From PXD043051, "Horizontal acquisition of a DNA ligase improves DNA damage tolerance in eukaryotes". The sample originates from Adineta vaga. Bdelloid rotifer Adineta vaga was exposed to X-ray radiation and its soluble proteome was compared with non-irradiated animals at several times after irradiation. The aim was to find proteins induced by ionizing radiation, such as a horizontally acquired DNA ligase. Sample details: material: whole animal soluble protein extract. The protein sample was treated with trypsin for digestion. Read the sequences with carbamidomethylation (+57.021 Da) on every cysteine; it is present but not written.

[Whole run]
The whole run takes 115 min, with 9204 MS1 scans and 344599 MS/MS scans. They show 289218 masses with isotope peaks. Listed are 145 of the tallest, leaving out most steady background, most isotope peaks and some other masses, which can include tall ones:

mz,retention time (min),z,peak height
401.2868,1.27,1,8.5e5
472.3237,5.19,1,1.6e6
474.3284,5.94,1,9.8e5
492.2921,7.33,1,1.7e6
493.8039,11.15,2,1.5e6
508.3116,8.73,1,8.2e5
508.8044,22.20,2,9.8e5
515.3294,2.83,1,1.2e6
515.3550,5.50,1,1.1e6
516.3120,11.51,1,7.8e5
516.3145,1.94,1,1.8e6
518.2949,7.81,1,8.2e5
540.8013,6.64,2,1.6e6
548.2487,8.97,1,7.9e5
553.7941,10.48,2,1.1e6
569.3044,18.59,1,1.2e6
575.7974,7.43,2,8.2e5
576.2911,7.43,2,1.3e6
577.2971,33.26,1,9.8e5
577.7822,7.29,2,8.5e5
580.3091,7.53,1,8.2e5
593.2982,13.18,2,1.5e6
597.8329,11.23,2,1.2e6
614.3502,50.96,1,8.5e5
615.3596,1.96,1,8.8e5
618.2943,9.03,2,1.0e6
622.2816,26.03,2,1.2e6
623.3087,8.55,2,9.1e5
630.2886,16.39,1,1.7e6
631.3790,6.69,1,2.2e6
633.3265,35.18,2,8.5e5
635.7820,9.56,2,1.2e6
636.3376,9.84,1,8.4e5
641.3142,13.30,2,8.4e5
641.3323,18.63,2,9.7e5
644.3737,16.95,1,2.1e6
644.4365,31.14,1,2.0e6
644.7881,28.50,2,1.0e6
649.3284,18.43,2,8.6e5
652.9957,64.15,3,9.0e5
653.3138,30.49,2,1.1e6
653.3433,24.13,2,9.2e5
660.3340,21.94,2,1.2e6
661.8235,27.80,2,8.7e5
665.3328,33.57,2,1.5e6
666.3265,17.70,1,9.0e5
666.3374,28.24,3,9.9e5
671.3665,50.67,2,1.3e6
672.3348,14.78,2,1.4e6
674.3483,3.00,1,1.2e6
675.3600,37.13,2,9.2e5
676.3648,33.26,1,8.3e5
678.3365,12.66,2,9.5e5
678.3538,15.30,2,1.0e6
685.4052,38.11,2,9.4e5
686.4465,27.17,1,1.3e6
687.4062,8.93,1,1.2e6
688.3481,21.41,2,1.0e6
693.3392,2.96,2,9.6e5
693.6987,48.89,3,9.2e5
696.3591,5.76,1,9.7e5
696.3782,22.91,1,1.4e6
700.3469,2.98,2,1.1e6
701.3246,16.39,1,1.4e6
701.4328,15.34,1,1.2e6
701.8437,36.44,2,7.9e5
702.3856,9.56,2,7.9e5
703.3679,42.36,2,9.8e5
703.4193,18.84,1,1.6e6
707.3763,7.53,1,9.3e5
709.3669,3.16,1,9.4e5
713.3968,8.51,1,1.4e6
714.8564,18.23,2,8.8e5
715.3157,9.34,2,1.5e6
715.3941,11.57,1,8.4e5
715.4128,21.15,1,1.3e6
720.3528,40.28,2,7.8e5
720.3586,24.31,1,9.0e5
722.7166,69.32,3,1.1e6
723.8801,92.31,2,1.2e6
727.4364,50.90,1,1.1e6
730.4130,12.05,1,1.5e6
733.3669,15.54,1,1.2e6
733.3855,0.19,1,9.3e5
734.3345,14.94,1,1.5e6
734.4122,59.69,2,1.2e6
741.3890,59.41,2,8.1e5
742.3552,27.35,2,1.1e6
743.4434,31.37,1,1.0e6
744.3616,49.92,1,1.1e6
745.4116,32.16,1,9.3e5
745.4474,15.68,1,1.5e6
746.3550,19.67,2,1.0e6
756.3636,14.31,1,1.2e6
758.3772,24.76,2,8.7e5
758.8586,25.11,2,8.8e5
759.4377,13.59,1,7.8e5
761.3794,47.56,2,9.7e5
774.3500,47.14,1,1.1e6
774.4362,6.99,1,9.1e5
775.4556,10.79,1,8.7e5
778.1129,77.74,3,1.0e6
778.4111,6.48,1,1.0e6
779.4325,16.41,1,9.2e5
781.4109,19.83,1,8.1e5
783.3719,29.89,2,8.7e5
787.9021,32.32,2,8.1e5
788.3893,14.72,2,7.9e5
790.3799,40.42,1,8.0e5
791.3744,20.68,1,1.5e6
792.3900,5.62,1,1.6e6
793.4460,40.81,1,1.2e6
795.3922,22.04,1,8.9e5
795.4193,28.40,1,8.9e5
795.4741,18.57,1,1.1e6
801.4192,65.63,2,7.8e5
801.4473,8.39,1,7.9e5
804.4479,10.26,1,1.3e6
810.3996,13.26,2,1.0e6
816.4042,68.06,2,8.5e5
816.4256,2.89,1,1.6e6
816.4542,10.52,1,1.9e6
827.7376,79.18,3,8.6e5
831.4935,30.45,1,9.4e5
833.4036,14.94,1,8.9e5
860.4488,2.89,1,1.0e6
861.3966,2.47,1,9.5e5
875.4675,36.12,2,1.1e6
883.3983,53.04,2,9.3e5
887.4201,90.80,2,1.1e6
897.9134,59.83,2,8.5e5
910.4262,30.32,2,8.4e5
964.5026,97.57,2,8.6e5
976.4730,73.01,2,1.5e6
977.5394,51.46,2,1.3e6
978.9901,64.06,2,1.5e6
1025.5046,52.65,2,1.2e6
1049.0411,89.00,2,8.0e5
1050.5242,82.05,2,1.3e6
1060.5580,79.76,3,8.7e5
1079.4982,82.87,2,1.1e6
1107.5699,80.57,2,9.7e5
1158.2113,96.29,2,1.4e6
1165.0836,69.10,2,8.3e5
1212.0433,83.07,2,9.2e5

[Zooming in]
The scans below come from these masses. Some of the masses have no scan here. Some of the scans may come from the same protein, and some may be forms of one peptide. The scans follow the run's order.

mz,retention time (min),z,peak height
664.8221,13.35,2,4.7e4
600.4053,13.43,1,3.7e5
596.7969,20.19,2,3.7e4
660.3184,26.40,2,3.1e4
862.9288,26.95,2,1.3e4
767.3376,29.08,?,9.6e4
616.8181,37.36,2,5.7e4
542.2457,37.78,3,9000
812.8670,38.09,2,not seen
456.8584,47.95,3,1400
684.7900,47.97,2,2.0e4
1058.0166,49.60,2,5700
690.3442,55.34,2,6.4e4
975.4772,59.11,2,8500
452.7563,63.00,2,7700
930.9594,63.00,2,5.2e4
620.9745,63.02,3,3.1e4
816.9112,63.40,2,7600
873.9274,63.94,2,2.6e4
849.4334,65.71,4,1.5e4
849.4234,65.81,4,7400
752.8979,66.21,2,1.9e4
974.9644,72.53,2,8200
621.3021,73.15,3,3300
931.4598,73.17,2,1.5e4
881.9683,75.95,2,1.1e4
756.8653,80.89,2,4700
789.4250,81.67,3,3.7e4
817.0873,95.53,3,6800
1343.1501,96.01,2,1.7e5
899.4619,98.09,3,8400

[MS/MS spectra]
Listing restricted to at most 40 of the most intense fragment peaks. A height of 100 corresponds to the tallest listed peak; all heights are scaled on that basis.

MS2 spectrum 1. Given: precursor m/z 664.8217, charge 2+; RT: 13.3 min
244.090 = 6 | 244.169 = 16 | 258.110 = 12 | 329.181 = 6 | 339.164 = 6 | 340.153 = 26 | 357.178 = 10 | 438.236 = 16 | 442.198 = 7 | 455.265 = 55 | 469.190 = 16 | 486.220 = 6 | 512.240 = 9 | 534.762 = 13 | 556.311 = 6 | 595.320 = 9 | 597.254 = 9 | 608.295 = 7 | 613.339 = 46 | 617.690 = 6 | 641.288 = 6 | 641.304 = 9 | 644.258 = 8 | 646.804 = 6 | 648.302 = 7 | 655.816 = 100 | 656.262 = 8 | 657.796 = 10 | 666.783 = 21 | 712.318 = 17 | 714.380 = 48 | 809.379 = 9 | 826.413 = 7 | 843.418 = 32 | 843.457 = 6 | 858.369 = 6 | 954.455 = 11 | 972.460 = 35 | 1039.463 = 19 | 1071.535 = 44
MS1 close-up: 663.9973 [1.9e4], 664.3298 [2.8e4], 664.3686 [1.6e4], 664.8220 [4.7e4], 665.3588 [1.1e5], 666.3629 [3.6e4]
Top hit: QEVEETGTPNPK
Confidence: confident, 99%
Other possibilities: none found
Annotation:
244.169: y2
258.110: b2
329.181: a3
339.164: b3-H2O
340.153: b3-NH3
357.178: b3
438.236: y4-NH3
455.265: y4
469.190: b4-NH3
486.220: b4
556.311: y5
595.320: y6-H2O
597.254: b5-H2O
613.339: y6
655.816: parent-H2O^2+
714.380: y7
843.418: y8
954.455: y9-H2O
972.460: y9
1071.535: y10

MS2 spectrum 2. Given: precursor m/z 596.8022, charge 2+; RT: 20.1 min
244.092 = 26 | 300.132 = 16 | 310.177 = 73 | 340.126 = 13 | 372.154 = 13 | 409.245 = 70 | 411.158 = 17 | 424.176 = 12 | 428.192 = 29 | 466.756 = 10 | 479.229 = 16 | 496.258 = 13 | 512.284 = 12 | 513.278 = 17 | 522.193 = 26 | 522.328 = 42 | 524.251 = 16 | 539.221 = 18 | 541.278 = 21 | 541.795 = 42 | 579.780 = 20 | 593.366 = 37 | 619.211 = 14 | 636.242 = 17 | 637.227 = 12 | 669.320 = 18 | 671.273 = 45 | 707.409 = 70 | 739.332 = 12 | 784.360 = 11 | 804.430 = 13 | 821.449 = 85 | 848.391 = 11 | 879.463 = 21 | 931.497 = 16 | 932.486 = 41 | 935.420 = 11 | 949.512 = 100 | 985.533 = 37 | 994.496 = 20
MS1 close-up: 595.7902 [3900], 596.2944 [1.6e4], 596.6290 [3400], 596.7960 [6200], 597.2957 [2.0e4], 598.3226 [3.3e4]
Top hit: DQQNNAIVYK
Confidence: confident, 99%
Other possibilities: none found
Annotation:
244.092: b2
300.132: internal NNA
310.177: y2
372.154: b3
409.245: y3
428.192: internal QNNA
522.328: y4
593.366: y5
671.273: b6
707.409: y6
784.360: b7
804.430: y7-NH3
821.449: y7
932.486: y8-NH3
949.512: y8

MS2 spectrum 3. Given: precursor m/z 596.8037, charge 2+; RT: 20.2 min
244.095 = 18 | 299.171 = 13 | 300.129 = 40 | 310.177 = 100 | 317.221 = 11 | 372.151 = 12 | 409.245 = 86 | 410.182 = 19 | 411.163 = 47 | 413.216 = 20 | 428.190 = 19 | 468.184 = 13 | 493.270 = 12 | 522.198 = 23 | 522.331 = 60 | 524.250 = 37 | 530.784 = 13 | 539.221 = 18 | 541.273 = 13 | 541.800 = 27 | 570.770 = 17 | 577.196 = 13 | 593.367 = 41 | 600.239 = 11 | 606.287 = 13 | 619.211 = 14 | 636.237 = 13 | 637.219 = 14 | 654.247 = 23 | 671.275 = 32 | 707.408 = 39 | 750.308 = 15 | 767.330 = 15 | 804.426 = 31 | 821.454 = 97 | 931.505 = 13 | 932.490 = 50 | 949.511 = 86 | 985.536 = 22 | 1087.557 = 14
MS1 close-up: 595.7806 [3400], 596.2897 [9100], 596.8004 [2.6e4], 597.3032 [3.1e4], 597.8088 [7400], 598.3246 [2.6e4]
Same precursor as scan 2 and at about the same time. The peaks in common include that scan's b6, y2, y3, y4, y5, y6, y7 and y8.
Top hit: DQQNNAIVYK
Confidence: confident, 99%
Other possibilities: none found
Annotation:
244.095: b2
299.171: internal NAI
300.129: internal NNA
310.177: y2
372.151: b3
409.245: y3
413.216: internal NNAI
428.190: internal QNNA
468.184: b4-H2O
522.331: y4
593.367: y5
600.239: b5
654.247: b6-NH3
671.275: b6
707.408: y6
767.330: b7-NH3
804.426: y7-NH3
821.454: y7
932.490: y8-NH3
949.511: y8

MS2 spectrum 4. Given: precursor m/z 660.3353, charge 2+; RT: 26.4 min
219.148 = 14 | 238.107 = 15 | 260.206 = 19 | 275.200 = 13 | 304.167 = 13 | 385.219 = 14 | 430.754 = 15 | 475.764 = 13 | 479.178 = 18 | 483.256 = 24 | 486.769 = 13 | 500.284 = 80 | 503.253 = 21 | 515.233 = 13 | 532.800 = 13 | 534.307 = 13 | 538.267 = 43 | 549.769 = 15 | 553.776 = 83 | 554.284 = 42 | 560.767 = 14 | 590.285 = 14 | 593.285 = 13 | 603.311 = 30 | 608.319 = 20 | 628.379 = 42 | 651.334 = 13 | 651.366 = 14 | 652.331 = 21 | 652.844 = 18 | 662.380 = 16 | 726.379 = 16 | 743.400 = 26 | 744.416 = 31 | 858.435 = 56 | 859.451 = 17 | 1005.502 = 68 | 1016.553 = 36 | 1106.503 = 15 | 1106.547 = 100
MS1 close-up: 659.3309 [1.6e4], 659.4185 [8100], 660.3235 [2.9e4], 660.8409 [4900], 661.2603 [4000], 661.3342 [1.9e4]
Top hit: NVTFDDKPEVR
Confidence: confident, 99%
Other possibilities: none found
Annotation:
385.219: y3-H2O
479.178: internal TFDD
483.256: y4-NH3
500.284: y4
503.253: y8^2+
515.233: b9-NH3^2+
553.776: y9^2+
603.311: y10^2+
628.379: y5
651.334: parent-H2O^2+
726.379: y6-NH3
743.400: y6
858.435: y7
1005.502: y8
1106.547: y9

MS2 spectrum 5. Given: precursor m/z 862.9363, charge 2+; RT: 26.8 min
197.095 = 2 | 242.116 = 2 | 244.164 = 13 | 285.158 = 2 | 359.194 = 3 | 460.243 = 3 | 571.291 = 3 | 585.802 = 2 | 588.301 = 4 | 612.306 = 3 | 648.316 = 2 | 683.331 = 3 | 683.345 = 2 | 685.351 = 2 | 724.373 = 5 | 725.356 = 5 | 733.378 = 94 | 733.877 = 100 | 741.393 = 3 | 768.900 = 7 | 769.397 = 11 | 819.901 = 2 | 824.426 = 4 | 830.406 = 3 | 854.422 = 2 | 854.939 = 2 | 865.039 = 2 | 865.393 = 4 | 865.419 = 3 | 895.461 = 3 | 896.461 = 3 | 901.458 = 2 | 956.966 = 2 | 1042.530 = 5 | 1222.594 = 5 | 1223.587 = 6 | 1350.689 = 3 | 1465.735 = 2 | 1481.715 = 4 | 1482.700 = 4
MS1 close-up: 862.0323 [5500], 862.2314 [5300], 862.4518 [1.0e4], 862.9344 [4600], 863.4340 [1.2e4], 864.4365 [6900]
Top hit: TTAPPSQFAVHQTDPK
Confidence: confident, 99%
Other possibilities: none found
Annotation:
244.164: y2
359.194: y3
460.243: y4
585.802: y10^2+
588.301: y5
683.331: b7
725.356: y6
824.426: y7
830.406: b8
854.422: parent-NH3^2+
895.461: y8
901.458: b9
1042.530: y9
1481.715: b14

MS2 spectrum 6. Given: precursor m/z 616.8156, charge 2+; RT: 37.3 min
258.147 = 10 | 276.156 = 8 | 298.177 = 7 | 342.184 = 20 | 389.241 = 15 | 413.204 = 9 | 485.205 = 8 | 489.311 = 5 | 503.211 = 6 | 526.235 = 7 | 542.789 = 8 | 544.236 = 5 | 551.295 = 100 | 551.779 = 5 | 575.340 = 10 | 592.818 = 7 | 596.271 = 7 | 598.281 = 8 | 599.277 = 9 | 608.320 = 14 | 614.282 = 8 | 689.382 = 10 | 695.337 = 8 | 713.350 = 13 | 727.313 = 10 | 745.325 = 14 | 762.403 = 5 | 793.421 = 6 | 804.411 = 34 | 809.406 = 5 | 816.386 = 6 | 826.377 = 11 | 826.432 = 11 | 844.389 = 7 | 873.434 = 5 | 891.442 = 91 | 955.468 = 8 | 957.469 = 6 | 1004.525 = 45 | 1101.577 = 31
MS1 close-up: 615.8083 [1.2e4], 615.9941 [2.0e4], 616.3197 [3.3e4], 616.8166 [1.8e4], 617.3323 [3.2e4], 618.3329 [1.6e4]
Top hit: MPLSDNSVIEK
Confidence: confident, 99%
Other possibilities: none found
Annotation:
258.147: y2-H2O
276.156: y2
298.177: internal PLS
342.184: b3
389.241: y3
413.204: internal PLSD
526.235: b5-H2O
544.236: b5
551.295: y10^2+
575.340: y5
614.282: internal PLSDNS
689.382: y6
727.313: b7-H2O
745.325: b7
804.411: y7
826.377: b8-H2O
844.389: b8
873.434: y8-H2O
891.442: y8
957.469: b9
1004.525: y9
1101.577: y10

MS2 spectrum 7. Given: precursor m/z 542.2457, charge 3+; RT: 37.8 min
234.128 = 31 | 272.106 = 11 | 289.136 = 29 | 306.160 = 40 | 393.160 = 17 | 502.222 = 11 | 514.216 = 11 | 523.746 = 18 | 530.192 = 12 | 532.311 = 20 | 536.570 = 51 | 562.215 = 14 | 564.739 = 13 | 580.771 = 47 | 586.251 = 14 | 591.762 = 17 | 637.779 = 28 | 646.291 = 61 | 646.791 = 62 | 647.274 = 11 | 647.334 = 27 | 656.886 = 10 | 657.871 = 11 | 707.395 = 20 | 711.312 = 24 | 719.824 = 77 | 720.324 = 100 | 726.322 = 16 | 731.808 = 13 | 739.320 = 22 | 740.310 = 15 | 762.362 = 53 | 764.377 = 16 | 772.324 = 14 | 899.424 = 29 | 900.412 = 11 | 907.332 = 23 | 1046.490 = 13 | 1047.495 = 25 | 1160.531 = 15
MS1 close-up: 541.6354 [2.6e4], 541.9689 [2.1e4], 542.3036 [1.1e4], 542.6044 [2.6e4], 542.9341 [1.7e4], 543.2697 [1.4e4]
Top hit: WFMNFHDDEKQK
Confidence: confident, 99%
Other possibilities: none found
Annotation:
306.160: a2
393.160: internal FMN
523.746: y8^2+
532.311: y4
536.570: parent-NH3^3+
562.215: b4-NH3
580.771: y9^2+
637.779: y10-NH3^2+
646.291: y10^2+
646.791: y10^2+ isotope
647.334: y5
711.312: y11-NH3^2+
719.824: y11^2+
720.324: y11^2+ isotope
762.362: y6
899.424: y7
1046.490: y8
1160.531: y9

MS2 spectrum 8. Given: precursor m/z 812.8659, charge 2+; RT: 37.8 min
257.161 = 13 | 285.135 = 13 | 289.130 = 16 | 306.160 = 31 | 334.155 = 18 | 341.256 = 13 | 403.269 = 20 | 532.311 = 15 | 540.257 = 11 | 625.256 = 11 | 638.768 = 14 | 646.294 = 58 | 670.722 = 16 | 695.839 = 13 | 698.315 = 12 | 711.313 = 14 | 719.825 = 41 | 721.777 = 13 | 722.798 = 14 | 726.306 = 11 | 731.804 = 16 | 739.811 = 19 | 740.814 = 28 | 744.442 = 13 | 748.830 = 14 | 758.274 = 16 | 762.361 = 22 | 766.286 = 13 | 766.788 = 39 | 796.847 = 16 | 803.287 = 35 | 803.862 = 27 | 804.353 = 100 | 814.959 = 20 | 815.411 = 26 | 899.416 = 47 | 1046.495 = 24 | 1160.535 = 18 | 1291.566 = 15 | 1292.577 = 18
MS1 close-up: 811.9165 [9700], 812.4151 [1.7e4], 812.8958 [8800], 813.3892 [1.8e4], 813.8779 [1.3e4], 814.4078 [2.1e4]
Same neutral mass as scan 7, at another charge and at about the same time. The peaks in common include that scan's y4, y6, y7, y8, y9, y10^2+ and y11^2+.
Top hit: WFMNFHDDEKQK
Confidence: confident, 99%
Other possibilities: none found
Annotation:
257.161: y2-H2O
285.135: internal FH
306.160: a2
334.155: b2
403.269: y3
532.311: y4
646.294: y10^2+
698.315: a5
711.313: y11-NH3^2+
719.825: y11^2+
726.306: b5
739.811: b11^2+
762.361: y6
803.862: parent-H2O^2+
804.353: parent-NH3^2+
899.416: y7
1046.495: y8
1160.535: y9
1291.566: y10
1292.577: y10 isotope

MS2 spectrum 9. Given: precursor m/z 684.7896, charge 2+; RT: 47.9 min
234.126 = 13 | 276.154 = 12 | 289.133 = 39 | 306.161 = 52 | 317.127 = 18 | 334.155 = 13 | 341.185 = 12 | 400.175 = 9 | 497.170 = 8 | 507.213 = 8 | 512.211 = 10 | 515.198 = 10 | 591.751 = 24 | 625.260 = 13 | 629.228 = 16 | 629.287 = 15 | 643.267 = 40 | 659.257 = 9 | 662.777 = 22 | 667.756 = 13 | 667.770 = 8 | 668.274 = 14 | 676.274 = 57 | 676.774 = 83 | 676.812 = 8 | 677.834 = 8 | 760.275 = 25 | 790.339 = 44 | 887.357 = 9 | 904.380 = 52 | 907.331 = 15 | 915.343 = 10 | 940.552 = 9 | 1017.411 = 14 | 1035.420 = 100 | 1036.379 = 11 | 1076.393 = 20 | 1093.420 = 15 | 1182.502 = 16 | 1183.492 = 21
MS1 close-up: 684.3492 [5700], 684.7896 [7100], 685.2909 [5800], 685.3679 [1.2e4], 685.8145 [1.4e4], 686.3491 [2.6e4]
Compared with scan 7, the neutral mass is about 256.15 Da lighter. Shifted by that mass, divided by the ion's charge: scan 7's y4 to 276.154 (y2 here), y7 to 643.267 (y5 here), y8 to 790.339 (y6 here), y9 to 904.380 (y7 here), y11^2+ to 591.751 (y9^2+ here).
Top hit: WFMNFHDDEK
Confidence: confident, 99%
Other possibilities: none found
Annotation:
276.154: y2
306.161: a2
334.155: b2
591.751: y9^2+
625.260: y5-H2O
643.267: y5
676.274: parent-NH3^2+
676.774: parent-NH3^2+ isotope
790.339: y6
887.357: y7-NH3
904.380: y7
1017.411: y8-H2O
1035.420: y8
1076.393: b8-NH3
1093.420: b8
1182.502: y9

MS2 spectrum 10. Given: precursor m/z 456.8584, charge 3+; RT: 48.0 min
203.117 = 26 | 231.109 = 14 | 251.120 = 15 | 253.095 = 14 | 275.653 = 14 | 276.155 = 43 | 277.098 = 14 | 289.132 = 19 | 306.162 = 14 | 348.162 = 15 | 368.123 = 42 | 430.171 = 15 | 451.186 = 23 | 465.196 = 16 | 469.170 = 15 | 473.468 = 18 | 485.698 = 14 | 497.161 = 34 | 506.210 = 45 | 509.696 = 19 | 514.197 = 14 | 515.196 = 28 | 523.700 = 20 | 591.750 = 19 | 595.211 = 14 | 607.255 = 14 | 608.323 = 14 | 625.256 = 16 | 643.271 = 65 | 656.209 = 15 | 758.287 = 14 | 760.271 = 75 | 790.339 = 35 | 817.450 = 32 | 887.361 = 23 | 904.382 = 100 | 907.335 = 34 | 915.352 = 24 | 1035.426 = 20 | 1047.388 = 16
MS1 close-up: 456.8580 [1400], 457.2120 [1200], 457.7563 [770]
Same neutral mass as scan 9, at another charge and at about the same time. Recurring here: scan 9's y2, y5, y6, y7, y8 and y9^2+.
Top hit: WFMNFHDDEK
Confidence: confident, 99%
Other possibilities: none found
Annotation:
253.095: internal HD
276.155: y2
306.162: a2
368.123: internal HDD
451.186: parent-NH3^3+
465.196: b3
497.161: internal HDDE
506.210: y4
591.750: y9^2+
625.256: y5-H2O
643.271: y5
790.339: y6
887.361: y7-NH3
904.382: y7
1035.426: y8

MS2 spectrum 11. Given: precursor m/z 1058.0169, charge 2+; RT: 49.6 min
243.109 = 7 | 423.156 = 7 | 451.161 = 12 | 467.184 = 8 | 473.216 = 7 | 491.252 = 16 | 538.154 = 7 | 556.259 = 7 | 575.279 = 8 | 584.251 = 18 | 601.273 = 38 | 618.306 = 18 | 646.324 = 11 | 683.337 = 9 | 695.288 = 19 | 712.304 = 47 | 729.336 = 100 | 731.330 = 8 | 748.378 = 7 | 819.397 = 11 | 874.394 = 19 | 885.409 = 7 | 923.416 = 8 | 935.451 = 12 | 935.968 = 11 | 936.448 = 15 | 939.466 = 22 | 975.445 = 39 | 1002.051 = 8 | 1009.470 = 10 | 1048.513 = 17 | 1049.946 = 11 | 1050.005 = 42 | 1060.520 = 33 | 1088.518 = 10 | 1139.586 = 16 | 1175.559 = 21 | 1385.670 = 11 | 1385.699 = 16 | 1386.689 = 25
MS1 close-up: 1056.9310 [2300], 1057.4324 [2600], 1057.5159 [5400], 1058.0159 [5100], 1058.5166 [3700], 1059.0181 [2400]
Top hit: no reliable match

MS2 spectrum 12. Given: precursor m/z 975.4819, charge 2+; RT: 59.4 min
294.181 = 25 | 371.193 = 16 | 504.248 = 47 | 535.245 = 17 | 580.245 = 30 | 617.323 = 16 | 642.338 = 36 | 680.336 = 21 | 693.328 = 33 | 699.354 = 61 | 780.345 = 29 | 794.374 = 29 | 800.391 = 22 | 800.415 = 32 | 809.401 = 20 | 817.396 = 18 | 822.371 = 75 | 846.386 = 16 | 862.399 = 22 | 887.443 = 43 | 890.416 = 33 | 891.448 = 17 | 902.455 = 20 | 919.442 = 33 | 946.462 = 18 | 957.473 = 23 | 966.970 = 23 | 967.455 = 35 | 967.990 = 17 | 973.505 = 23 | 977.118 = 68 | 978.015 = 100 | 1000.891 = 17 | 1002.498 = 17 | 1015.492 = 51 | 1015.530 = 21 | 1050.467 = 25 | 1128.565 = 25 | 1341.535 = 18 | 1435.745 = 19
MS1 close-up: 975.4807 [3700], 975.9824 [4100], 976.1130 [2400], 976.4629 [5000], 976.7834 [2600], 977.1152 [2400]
Top hit: LGYDMLEIQSTGPNHFK
Confidence: confident, 99%
Other possibilities: none found
Annotation:
294.181: y2
371.193: internal EIQ
580.245: b5
642.338: y5
693.328: b6
699.354: y6
794.374: a7
800.391: y14-NH3^2+
800.415: y7
822.371: b7
887.443: y8
890.416: y15^2+
966.970: parent-NH3^2+
1015.492: y9
1128.565: y10

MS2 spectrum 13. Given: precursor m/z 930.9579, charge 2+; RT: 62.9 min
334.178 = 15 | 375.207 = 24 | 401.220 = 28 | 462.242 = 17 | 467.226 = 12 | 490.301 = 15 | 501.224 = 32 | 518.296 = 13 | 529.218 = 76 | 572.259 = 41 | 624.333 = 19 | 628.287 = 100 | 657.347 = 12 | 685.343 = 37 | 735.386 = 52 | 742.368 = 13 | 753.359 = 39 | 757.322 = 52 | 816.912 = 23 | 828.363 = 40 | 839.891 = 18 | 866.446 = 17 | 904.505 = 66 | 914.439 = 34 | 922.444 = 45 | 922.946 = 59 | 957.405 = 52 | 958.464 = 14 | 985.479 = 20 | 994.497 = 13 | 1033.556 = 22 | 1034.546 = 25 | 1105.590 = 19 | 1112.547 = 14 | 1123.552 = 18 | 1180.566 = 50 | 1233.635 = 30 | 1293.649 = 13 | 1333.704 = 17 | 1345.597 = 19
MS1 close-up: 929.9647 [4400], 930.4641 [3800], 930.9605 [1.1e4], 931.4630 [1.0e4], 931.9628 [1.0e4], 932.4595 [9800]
Top hit: NNYHVEAEPALAFVMR
Confidence: probable, 90%
Other possibilities: none found
Annotation:
501.224: a4
529.218: b4
628.287: b5
735.386: y13^2+
757.322: b6
816.912: y14^2+
828.363: b7
904.505: y8
922.444: parent-NH3^2+
922.946: parent-NH3^2+ isotope
957.405: b8
1033.556: y9
1233.635: y11
Further peaks fit a co-eluting peptide: AISFVGSDTAGNYIYER [z=2] - y3 467.226, b5 518.296, y7 914.439, y8 985.479, y12 1345.597

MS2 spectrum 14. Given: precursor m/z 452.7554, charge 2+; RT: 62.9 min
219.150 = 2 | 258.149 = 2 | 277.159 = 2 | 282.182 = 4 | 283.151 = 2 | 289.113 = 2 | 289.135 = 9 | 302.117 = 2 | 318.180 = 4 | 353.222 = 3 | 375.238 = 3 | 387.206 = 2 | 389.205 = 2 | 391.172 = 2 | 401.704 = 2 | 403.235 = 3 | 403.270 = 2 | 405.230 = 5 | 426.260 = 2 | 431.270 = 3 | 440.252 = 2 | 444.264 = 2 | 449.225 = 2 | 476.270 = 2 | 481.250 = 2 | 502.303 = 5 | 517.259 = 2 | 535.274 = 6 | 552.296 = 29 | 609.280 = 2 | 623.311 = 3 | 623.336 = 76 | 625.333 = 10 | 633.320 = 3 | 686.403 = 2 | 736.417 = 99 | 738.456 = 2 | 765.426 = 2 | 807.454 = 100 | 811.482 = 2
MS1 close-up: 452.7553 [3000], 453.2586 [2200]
Top hit: PALAFVMR
Confidence: confident, 99%
Other possibilities: none found
Annotation:
282.182: b3
289.135: y2-NH3
318.180: internal AFV
353.222: b4
403.235: internal ALAF
405.230: y3
431.270: internal LAFV
449.225: internal AFVM
535.274: y4-NH3
552.296: y4
623.336: y5
736.417: y6
807.454: y7

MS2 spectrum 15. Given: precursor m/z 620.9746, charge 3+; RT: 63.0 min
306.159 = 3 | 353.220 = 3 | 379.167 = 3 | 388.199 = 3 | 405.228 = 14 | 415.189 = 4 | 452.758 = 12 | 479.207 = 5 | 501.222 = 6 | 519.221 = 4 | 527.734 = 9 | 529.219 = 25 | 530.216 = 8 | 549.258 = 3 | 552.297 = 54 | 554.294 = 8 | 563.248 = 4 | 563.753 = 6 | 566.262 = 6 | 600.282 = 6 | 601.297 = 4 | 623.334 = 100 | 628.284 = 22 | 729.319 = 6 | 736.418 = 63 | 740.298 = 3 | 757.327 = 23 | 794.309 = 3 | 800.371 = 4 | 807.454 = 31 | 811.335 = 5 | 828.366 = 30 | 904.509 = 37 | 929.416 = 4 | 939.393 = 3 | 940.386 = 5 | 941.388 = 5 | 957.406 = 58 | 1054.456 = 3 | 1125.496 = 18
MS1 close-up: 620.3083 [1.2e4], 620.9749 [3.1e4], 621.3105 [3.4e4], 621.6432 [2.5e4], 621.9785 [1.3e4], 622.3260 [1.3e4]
The same neutral mass as scan 13, at another charge and at about the same time. Recurring here: that scan's b4, b5, b6, b7, b8 and y8.
Top hit: NNYHVEAEPALAFVMR
Confidence: confident, 99%
Other possibilities: none found
Annotation:
306.159: y2
353.220: internal PALA
379.167: b6^2+
388.199: y3-NH3
405.228: y3
452.758: y8^2+
479.207: b8^2+
501.222: a4
519.221: b9-NH3^2+
527.734: b9^2+
529.219: b4
552.297: y4
563.248: b10^2+
563.753: b10^2+ isotope
623.334: y5
628.284: b5
736.418: y6
740.298: b6-NH3
757.327: b6
800.371: a7
807.454: y7
811.335: b7-NH3
828.366: b7
904.509: y8
929.416: a8
939.393: b8-H2O
940.386: b8-NH3
941.388: b8-NH3 isotope
957.406: b8
1054.456: b9
1125.496: b10

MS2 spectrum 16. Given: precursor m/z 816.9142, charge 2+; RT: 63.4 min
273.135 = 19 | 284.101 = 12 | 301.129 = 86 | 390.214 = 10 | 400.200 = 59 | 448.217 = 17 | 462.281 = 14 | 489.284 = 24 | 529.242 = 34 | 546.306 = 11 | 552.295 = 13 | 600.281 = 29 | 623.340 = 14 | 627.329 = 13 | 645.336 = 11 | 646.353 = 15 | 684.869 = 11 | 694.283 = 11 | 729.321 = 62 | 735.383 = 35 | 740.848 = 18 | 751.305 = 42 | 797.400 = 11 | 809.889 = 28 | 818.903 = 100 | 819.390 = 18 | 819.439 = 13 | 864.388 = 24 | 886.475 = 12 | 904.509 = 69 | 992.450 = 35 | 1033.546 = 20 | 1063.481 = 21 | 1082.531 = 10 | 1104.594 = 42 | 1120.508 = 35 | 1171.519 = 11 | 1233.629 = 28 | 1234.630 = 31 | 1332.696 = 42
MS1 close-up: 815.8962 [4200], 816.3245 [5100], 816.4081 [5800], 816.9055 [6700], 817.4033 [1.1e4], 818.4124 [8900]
Against scan 13, the neutral mass is about 228.09 Da lighter. Shared peaks include that scan's y8, y9, y11 and y13^2+. Moved by the same mass: scan 13's b4 to 301.129 (b2 here), b5 to 400.200 (b3 here), b6 to 529.242 (b4 here), b7 to 600.281 (b5 here), b8 to 729.321 (b6 here).
Top hit: YHVEAEPALAFVMR
Confidence: confident, 99%
Other possibilities: none found
Annotation:
273.135: a2
301.129: b2
400.200: b3
529.242: b4
552.295: y4
600.281: b5
623.340: y5
729.321: b6
735.383: y13^2+
904.509: y8
1033.546: y9
1104.594: y10
1233.629: y11
1234.630: y11 isotope
1332.696: y12

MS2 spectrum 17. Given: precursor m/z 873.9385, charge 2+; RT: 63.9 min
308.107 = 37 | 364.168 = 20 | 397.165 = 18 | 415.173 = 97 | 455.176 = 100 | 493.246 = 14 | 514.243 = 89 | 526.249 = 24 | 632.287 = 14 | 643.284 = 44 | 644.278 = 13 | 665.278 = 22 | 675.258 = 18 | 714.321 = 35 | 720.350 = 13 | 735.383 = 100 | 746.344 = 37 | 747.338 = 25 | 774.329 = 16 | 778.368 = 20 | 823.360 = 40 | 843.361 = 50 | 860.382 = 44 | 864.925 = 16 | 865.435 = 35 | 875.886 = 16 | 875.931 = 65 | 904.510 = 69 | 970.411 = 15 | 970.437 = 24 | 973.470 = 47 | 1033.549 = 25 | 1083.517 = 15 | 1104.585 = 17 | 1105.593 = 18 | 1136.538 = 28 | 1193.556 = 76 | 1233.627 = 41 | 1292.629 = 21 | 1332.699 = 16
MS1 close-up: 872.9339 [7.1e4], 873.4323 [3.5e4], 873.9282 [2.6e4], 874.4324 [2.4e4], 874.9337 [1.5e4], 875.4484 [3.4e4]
Against scan 13, this peptide measures about 114.04 Da lighter. Recurring here: scan 13's y8, y9, y11 and y13^2+. Moved by the same mass: that scan's b4 to 415.173 (b3 here), b5 to 514.243 (b4 here), b6 to 643.284 (b5 here), b7 to 714.321 (b6 here), b8 to 843.361 (b7 here).
Top hit: NYHVEAEPALAFVMR
Confidence: probable, 90%
Other possibilities: none found
Annotation:
397.165: b3-H2O
415.173: b3
514.243: b4
643.284: b5
714.321: b6
735.383: y13^2+
778.368: b14-NH3^2+
843.361: b7
864.925: parent-H2O^2+
904.510: y8
1033.549: y9
1104.585: y10
1105.593: y10 isotope
1233.627: y11
1332.699: y12

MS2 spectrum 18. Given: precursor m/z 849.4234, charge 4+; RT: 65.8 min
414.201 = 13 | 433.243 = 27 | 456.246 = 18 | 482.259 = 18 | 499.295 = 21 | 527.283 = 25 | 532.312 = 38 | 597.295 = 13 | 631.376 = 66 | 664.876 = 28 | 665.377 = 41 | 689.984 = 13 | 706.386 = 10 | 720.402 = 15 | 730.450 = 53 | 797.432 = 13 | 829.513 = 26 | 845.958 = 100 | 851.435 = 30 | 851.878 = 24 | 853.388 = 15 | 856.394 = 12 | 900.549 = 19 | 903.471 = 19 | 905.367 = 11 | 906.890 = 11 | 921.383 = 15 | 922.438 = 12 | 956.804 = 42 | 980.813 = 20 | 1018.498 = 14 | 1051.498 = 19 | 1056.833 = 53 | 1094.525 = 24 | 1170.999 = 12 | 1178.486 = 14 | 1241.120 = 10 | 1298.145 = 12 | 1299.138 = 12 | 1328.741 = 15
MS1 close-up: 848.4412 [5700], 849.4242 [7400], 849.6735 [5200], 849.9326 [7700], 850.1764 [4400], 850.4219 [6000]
Top hit: LLDNAGWEDVSQM[Oxidation]KD[Methyl]PHQPSSEAVVVVGAASK
Confidence: unlikely, 10%
Other possibilities: LLDNAGWED[Methyl]VSQM[Oxidation]KDPHQPSSEAVVVVGAASK (unlikely, 10%); LLDNAGWEDVSQM[Oxidation]KDPHQPSSE[Methyl]AVVVVGAASK (unlikely, 5%); LLDNAGWE[Methyl]DVSQM[Oxidation]KDPHQPSSEAVVVVGAASK (unlikely, 5%)
Positional isomers that this scan does not fully resolve.
Annotation, taking the likeliest candidate:
414.201: internal LDNA
433.243: y5
456.246: b4
527.283: b5
532.312: y6
631.376: y7
706.386: y15-NH3^2+
730.450: y8
829.513: y9
900.549: y10
956.804: y27^3+
1018.498: y29^3+
1056.833: y30^3+
1094.525: y31^3+

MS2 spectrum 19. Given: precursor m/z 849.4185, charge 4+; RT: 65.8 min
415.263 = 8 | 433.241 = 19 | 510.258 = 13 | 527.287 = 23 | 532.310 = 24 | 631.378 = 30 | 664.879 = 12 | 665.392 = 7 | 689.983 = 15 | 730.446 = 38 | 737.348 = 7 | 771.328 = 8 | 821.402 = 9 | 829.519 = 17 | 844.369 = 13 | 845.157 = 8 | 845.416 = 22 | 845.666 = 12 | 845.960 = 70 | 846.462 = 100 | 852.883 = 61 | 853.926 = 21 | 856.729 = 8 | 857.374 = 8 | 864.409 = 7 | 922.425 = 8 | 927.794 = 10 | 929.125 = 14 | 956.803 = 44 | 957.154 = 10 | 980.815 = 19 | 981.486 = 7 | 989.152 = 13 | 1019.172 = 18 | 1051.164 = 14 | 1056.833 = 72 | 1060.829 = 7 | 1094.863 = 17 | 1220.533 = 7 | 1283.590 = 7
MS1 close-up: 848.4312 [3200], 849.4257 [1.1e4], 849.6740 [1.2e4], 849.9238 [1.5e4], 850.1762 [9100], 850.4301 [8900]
Top hit: LLDNAGWEDVSQM[Oxidation]KD[Methyl]PHQPSSEAVVVVGAASK
Confidence: unlikely, 10%
Other possibilities: LLDNAGWED[Methyl]VSQM[Oxidation]KDPHQPSSEAVVVVGAASK (unlikely, 10%); LLDNAGWEDVSQM[Oxidation]KDPHQPSSE[Methyl]AVVVVGAASK (unlikely, 5%); LLDNAGWE[Methyl]DVSQM[Oxidation]KDPHQPSSEAVVVVGAASK (unlikely, 5%)
Positional isomers that this scan does not fully resolve.
Annotation, taking the likeliest candidate:
415.263: y9^2+
433.241: y5
510.258: b5-NH3
527.287: b5
532.310: y6
631.378: y7
730.446: y8
829.519: y9
845.157: parent-NH3^4+
845.416: parent-NH3^4+ isotope
845.666: parent-NH3^4+ 2nd isotope
956.803: y27^3+
1056.833: y30^3+
1283.590: b23^2+

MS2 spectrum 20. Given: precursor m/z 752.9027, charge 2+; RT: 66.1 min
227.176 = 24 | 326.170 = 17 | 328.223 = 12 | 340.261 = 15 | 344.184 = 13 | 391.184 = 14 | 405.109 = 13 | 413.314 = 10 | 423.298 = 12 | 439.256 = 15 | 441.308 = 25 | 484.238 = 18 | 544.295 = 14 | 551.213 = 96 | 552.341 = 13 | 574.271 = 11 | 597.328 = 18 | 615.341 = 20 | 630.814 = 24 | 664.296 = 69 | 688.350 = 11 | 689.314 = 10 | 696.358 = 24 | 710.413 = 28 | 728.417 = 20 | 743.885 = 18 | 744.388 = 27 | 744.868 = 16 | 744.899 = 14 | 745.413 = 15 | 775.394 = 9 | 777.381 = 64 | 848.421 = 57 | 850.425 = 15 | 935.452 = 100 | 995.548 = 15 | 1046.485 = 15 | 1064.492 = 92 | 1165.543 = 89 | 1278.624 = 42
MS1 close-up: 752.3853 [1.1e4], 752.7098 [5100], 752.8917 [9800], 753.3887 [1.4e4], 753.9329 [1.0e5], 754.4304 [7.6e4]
Top hit: LLLTESALLCDEK
Confidence: confident, 99%
Other possibilities: none found
Annotation:
227.176: b2
326.170: internal LTE-H2O
328.223: internal LLT
340.261: b3
344.184: internal LTE
391.184: y3
405.109: internal CDE
413.314: a4
423.298: b4-H2O
441.308: b4
551.213: y4
552.341: b5-H2O
574.271: y10-H2O^2+
630.814: y11-H2O^2+
664.296: y5
696.358: y12^2+
710.413: b7-H2O
728.417: b7
744.388: parent-NH3^2+
777.381: y6
848.421: y7
935.452: y8
1046.485: y9-H2O
1064.492: y9
1165.543: y10
1278.624: y11

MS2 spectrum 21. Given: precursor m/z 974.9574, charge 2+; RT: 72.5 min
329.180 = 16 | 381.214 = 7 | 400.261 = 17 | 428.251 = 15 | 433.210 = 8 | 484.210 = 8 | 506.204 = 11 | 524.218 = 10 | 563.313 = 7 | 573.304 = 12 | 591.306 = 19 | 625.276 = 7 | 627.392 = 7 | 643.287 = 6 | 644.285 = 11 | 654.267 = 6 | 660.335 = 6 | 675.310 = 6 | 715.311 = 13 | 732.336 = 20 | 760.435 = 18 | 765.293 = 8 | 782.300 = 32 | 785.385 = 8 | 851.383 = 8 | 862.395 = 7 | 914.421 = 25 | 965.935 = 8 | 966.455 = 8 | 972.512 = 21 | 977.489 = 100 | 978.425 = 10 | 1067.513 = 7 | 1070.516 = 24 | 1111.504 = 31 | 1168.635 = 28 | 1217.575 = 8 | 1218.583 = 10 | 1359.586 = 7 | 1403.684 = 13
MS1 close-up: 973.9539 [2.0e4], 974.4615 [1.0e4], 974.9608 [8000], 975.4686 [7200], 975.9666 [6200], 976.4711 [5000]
Top hit: TNLMSNAFGVEQFEYAK
Confidence: probable, 90%
Other possibilities: none found
Annotation:
329.180: b3
381.214: y3
433.210: internal FGVE
643.287: b6-H2O
715.311: b7-NH3
732.336: b7
785.385: y6
914.421: y7
966.455: parent-NH3^2+
1070.516: y9
1217.575: y10
1218.583: y10 isotope

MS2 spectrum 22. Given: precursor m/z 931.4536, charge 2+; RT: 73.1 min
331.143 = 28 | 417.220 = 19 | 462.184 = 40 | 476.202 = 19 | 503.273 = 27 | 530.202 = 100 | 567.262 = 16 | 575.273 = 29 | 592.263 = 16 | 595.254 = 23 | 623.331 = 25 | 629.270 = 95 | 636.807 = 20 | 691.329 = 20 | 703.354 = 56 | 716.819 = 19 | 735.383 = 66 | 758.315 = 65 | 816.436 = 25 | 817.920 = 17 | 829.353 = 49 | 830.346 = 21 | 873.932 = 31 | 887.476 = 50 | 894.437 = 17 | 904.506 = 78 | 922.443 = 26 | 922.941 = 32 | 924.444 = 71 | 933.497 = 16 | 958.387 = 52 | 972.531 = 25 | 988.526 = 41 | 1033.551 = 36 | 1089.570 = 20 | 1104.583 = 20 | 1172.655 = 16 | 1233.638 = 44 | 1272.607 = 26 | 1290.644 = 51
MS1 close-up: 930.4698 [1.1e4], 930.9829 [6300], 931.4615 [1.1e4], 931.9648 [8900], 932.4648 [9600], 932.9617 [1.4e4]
Relative to scan 15, the neutral mass is about 0.99 Da heavier. The peaks in common include scan 15's y5 and y8. Moved by the same mass: scan 15's b4 to 530.202, b5 to 629.270, b6 to 758.315, b7 to 829.353, b8 to 958.387.
Top hit: N[Deamidated]NYHVEAEPALAFVMR
Confidence: probable, 85%
Other possibilities: NN[Deamidated]YHVEAEPALAFVMR (unlikely, 10%)
Positional isomers that this scan does not fully resolve.
Annotation, taking the likeliest candidate:
530.202: b4
623.331: y5
629.270: b5
735.383: y13^2+
758.315: b6
829.353: b7
873.932: y15^2+
887.476: y8-NH3
904.506: y8
922.443: parent-H2O^2+
922.941: parent-NH3^2+
958.387: b8
1033.551: y9
1104.583: y10
1233.638: y11

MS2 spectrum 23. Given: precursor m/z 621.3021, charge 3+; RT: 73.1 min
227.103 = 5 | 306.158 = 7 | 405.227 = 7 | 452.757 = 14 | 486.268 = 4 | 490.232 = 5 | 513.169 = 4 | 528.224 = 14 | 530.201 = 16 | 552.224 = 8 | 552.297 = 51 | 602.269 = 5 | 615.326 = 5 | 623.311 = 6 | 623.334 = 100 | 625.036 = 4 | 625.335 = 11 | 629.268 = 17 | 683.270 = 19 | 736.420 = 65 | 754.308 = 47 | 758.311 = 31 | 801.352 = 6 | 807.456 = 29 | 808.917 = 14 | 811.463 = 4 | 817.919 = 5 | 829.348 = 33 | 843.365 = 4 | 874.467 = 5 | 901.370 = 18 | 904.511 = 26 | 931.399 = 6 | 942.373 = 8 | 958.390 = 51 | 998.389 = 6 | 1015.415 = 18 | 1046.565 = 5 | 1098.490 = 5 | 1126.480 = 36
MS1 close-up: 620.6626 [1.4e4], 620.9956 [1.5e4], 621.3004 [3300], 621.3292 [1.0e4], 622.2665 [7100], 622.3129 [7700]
The same neutral mass as scan 22, at another charge and at about the same time. Recurring here: that scan's b4, b5, b6, b7, b8, y5 and y8.
Top hit: N[Deamidated]NYHVEAEPALAFVMR
Confidence: possible, 60%
Other possibilities: NN[Deamidated]YHVEAEPALAFVMR (possible, 40%)
Positional isomers that this scan does not fully resolve.
Annotation, taking the likeliest candidate:
227.103: internal EP
306.158: y2
405.227: y3
452.757: y8^2+
513.169: b4-NH3
528.224: b9^2+
530.201: b4
552.297: y4
623.334: y5
629.268: b5
736.420: y6
758.311: b6
801.352: a7
807.456: y7
829.348: b7
904.511: y8
958.390: b8
1098.490: a10
1126.480: b10

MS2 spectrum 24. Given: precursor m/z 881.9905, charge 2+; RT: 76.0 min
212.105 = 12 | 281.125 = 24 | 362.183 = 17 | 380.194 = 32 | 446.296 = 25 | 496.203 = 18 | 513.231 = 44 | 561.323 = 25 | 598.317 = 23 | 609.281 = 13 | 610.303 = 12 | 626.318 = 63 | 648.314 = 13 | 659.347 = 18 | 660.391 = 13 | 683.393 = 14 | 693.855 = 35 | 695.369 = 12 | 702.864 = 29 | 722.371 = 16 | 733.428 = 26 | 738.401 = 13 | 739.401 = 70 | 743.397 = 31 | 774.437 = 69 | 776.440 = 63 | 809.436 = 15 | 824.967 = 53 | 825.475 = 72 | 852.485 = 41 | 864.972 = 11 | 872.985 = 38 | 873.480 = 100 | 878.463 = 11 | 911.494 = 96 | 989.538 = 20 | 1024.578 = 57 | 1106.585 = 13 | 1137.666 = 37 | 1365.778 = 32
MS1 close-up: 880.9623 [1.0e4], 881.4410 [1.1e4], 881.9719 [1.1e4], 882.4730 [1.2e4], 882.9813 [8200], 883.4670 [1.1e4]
Top hit: no reliable match

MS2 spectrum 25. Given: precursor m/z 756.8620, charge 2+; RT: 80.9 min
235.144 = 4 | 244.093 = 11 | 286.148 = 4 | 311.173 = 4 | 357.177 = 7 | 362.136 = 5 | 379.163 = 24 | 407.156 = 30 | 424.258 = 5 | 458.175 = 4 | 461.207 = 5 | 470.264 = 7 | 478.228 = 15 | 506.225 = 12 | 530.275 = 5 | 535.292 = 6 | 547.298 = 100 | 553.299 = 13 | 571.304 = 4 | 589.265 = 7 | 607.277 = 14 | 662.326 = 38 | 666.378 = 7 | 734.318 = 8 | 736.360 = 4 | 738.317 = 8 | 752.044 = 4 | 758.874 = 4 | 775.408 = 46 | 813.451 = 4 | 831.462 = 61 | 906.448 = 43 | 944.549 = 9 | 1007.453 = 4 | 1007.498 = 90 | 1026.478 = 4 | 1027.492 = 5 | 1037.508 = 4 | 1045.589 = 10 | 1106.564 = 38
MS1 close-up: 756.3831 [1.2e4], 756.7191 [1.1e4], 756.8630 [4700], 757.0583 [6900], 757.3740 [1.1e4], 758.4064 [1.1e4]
Top hit: DAGYVTMLDPFQR
Confidence: confident, 99%
Other possibilities: none found
Annotation:
244.093: b3
286.148: y2-NH3
379.163: a4
407.156: b4
461.207: internal TMLD
478.228: a5
506.225: b5
530.275: y4-NH3
547.298: y4
589.265: b6-H2O
607.277: b6
662.326: y5
738.317: b7
775.408: y6
906.448: y7
1007.498: y8
1106.564: y9

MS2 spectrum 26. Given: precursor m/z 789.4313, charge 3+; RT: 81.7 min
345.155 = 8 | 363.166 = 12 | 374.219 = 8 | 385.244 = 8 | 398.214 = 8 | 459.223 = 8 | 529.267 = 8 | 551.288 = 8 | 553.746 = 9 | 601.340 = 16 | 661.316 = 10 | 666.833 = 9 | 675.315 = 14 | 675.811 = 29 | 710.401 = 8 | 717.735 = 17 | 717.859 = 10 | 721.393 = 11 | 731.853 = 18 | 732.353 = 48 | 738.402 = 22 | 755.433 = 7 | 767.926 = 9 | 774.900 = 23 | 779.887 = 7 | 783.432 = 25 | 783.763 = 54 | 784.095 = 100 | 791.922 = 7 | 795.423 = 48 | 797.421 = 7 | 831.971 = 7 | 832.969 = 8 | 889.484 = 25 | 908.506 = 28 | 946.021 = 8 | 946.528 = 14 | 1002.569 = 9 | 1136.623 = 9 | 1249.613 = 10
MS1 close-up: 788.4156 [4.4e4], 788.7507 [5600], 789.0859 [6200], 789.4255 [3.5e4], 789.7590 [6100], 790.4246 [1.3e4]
Top hit: QSFLIDKDAVLEVLGHNIAQR
Confidence: confident, 99%
Other possibilities: none found
Annotation:
345.155: b3-H2O
363.166: b3
374.219: y3
398.214: y7^2+
459.223: b4-NH3
601.340: y5
710.401: y13^2+
717.735: y19^3+
721.393: b13-NH3^2+
738.402: y6
767.926: y14^2+
783.432: parent-H2O^3+
783.763: parent-NH3^3+
784.095: parent-NH3^3+ isotope
795.423: y7
831.971: y15^2+
889.484: y16^2+
908.506: y8
946.021: y17^2+
946.528: y17^2+ isotope
1002.569: y18^2+
1136.623: y10

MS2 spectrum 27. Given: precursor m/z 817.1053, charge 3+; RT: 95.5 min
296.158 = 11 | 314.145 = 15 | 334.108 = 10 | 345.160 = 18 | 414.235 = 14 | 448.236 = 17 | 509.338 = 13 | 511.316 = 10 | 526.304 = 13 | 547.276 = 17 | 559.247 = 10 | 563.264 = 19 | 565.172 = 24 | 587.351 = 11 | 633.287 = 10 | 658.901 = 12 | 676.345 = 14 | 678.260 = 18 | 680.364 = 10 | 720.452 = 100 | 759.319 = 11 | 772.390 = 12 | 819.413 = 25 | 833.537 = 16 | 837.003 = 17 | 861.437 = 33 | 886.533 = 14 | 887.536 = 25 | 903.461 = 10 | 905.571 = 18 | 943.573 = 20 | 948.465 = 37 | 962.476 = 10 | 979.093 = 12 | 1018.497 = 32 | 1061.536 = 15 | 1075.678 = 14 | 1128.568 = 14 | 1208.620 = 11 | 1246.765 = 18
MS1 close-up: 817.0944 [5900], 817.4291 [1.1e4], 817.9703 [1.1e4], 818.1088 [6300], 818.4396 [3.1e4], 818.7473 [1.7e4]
Top hit: ADM[Oxidation]CALVNQALATGLAIPIHVVR
Confidence: probable, 90%
Other possibilities: none found
Annotation:
314.145: internal NQA
334.108: b3
345.160: internal CAL
509.338: y9^2+
565.172: b5
678.260: b6
720.452: y6
759.319: b7-H2O
833.537: y7
837.003: y16^2+
886.533: y17^2+
1246.765: y12
Further peaks fit a co-eluting peptide: QIFLLTDGEISNVDQVLDLCR [z=3] - y3 448.236, y4 563.264, y5 676.345, y8 1018.497

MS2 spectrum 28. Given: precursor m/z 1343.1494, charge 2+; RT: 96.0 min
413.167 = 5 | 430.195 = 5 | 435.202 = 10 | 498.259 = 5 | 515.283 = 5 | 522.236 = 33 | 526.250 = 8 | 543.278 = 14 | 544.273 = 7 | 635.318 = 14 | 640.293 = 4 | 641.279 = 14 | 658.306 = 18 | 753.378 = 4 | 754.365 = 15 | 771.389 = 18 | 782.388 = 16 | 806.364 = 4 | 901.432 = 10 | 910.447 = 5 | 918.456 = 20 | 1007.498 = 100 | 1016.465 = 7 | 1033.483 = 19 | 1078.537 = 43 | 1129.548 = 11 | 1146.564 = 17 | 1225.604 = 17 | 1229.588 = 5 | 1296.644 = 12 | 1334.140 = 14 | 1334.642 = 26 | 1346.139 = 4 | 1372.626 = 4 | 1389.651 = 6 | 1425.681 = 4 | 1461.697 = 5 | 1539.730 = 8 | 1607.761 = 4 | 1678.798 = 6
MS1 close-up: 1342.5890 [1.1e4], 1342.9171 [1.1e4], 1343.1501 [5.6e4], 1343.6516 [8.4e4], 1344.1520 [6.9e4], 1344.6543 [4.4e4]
Top hit: no reliable match

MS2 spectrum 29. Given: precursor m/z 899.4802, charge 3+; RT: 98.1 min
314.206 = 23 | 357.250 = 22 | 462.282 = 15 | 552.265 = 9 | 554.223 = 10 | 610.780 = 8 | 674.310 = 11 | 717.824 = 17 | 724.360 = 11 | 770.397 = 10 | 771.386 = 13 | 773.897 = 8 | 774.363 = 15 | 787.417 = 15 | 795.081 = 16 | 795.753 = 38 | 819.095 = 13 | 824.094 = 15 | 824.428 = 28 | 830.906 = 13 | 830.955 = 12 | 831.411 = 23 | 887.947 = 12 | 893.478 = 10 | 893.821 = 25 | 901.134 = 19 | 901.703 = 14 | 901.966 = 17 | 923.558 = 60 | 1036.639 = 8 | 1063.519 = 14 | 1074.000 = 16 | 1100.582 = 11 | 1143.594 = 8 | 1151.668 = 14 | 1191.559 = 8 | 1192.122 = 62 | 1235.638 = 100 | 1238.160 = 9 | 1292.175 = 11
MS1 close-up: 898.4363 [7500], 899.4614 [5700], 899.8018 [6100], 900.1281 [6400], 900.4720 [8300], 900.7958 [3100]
Top hit: ILSPSYDIFHCLVDIPNEILPLK
Confidence: probable, 90%
Other possibilities: none found
Annotation:
314.206: b3
357.250: y3
462.282: y8^2+
795.081: y20^3+
824.094: y21^3+
824.428: y21^3+ isotope
830.906: b14^2+
830.955: y14^2+
831.411: b14^2+ isotope
893.478: parent-H2O^3+
923.558: y8
1036.639: y9
1143.594: y19^2+
1151.668: y10
1192.122: y20^2+
1235.638: y21^2+
1292.175: y22^2+

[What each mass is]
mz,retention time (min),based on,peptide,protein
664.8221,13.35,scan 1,QEVEETGTPNPK,Class II aldolase/adducin N-terminal domain-containing protein (A0A815LUC0)
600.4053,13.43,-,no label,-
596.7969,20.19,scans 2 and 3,DQQNNAIVYK,Class II aldolase/adducin N-terminal domain-containing protein (A0A815LUC0)
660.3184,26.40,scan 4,NVTFDDKPEVR,Uncharacterized protein (A0A813TES7)
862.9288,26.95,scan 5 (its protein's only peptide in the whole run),TTAPPSQFAVHQTDPK,Fibronectin type-III domain-containing protein (A0A815LYL8) (rests on one peptide)
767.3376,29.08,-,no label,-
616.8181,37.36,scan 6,MPLSDNSVIEK,Putative ribosomal protein L7 (B3G4T0)
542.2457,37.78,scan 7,WFMNFHDDEKQK,AP-2 complex subunit sigma (A0A815MAB3)
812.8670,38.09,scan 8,WFMNFHDDEKQK,AP-2 complex subunit sigma (A0A815MAB3)
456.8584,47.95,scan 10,WFMNFHDDEK,AP-2 complex subunit sigma (A0A815MAB3)
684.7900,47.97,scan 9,WFMNFHDDEK,AP-2 complex subunit sigma (A0A815MAB3)
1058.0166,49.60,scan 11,no label,-
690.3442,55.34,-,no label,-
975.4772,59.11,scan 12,LGYDMLEIQSTGPNHFK,Uncharacterized protein (A0A813TES7)
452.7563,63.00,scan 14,PALAFVMR,Putative ribosomal protein L7 (B3G4T0)
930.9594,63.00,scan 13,NNYHVEAEPALAFVMR,Putative ribosomal protein L7 (B3G4T0)
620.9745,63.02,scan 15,NNYHVEAEPALAFVMR,Putative ribosomal protein L7 (B3G4T0)
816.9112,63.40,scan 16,YHVEAEPALAFVMR,Putative ribosomal protein L7 (B3G4T0)
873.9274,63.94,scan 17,NYHVEAEPALAFVMR,Putative ribosomal protein L7 (B3G4T0)
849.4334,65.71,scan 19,LLDNAGWEDVSQM[Oxidation]KD[Methyl]PHQPSSEAVVVVGAASK (only a guess),"Class II aldolase/adducin N-terminal domain-containing protein (A0A815LUC0), if the peptide is right"
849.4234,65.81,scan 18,LLDNAGWEDVSQM[Oxidation]KD[Methyl]PHQPSSEAVVVVGAASK (only a guess),"Class II aldolase/adducin N-terminal domain-containing protein (A0A815LUC0), if the peptide is right"
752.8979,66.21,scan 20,LLLTESALLCDEK,AP-2 complex subunit sigma (A0A815MAB3)
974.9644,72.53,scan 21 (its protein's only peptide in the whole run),TNLMSNAFGVEQFEYAK,GPN-loop GTPase 2 (A0A813YT99) (rests on one peptide)
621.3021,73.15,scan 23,N[Deamidated]NYHVEAEPALAFVMR (site uncertain),Putative ribosomal protein L7 (B3G4T0)
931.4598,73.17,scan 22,N[Deamidated]NYHVEAEPALAFVMR (site uncertain),Putative ribosomal protein L7 (B3G4T0)
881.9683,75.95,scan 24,no label,-
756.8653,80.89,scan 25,DAGYVTMLDPFQR,High-affinity choline transporter 1 (A0A818QS32)
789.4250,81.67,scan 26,QSFLIDKDAVLEVLGHNIAQR,Uncharacterized protein (A0A813TES7)
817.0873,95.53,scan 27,ADM[Oxidation]CALVNQALATGLAIPIHVVR,Uncharacterized protein (A0A813TES7)
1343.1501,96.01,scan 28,no label,-
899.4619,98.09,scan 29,ILSPSYDIFHCLVDIPNEILPLK,High-affinity choline transporter 1 (A0A818QS32)

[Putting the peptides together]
- Scans 1, 2 and 3: 2 peptides of Class II aldolase/adducin N-terminal domain-containing protein (IZO911_LOCUS40332, A0A815LUC0, Adineta steineri). These scans cover residues 460-471 and 567-576 of its 609 residues. Scans 18 and 19 may belong here too.
- Scans 4, 12, 26 and 27: 4 peptides of Uncharacterized protein (EDS130_LOCUS5333, A0A813TES7, Adineta ricciae). These scans cover residues 732-752, 806-822, 923-945 and 1001-1011 of its 1377 residues.
- Scans 6, 13, 14, 15, 16, 17, 22 and 23: 5 peptides of Putative ribosomal protein L7 (B3G4T0, Adineta vaga). These scans cover residues 86-101 and 174-184 of its 206 residues.
- Scans 7, 8, 9, 10 and 20: 3 peptides of AP-2 complex subunit sigma (EDS130_LOCUS36933, A0A815MAB3, Adineta ricciae). These scans cover residues 1405-1416 and 1684-1696 of its 2038 residues.
- Scans 25 and 29: 2 peptides of High-affinity choline transporter 1 (IZO911_LOCUS22525, A0A818QS32, Adineta steineri). These scans cover residues 105-117 and 488-510 of its 554 residues.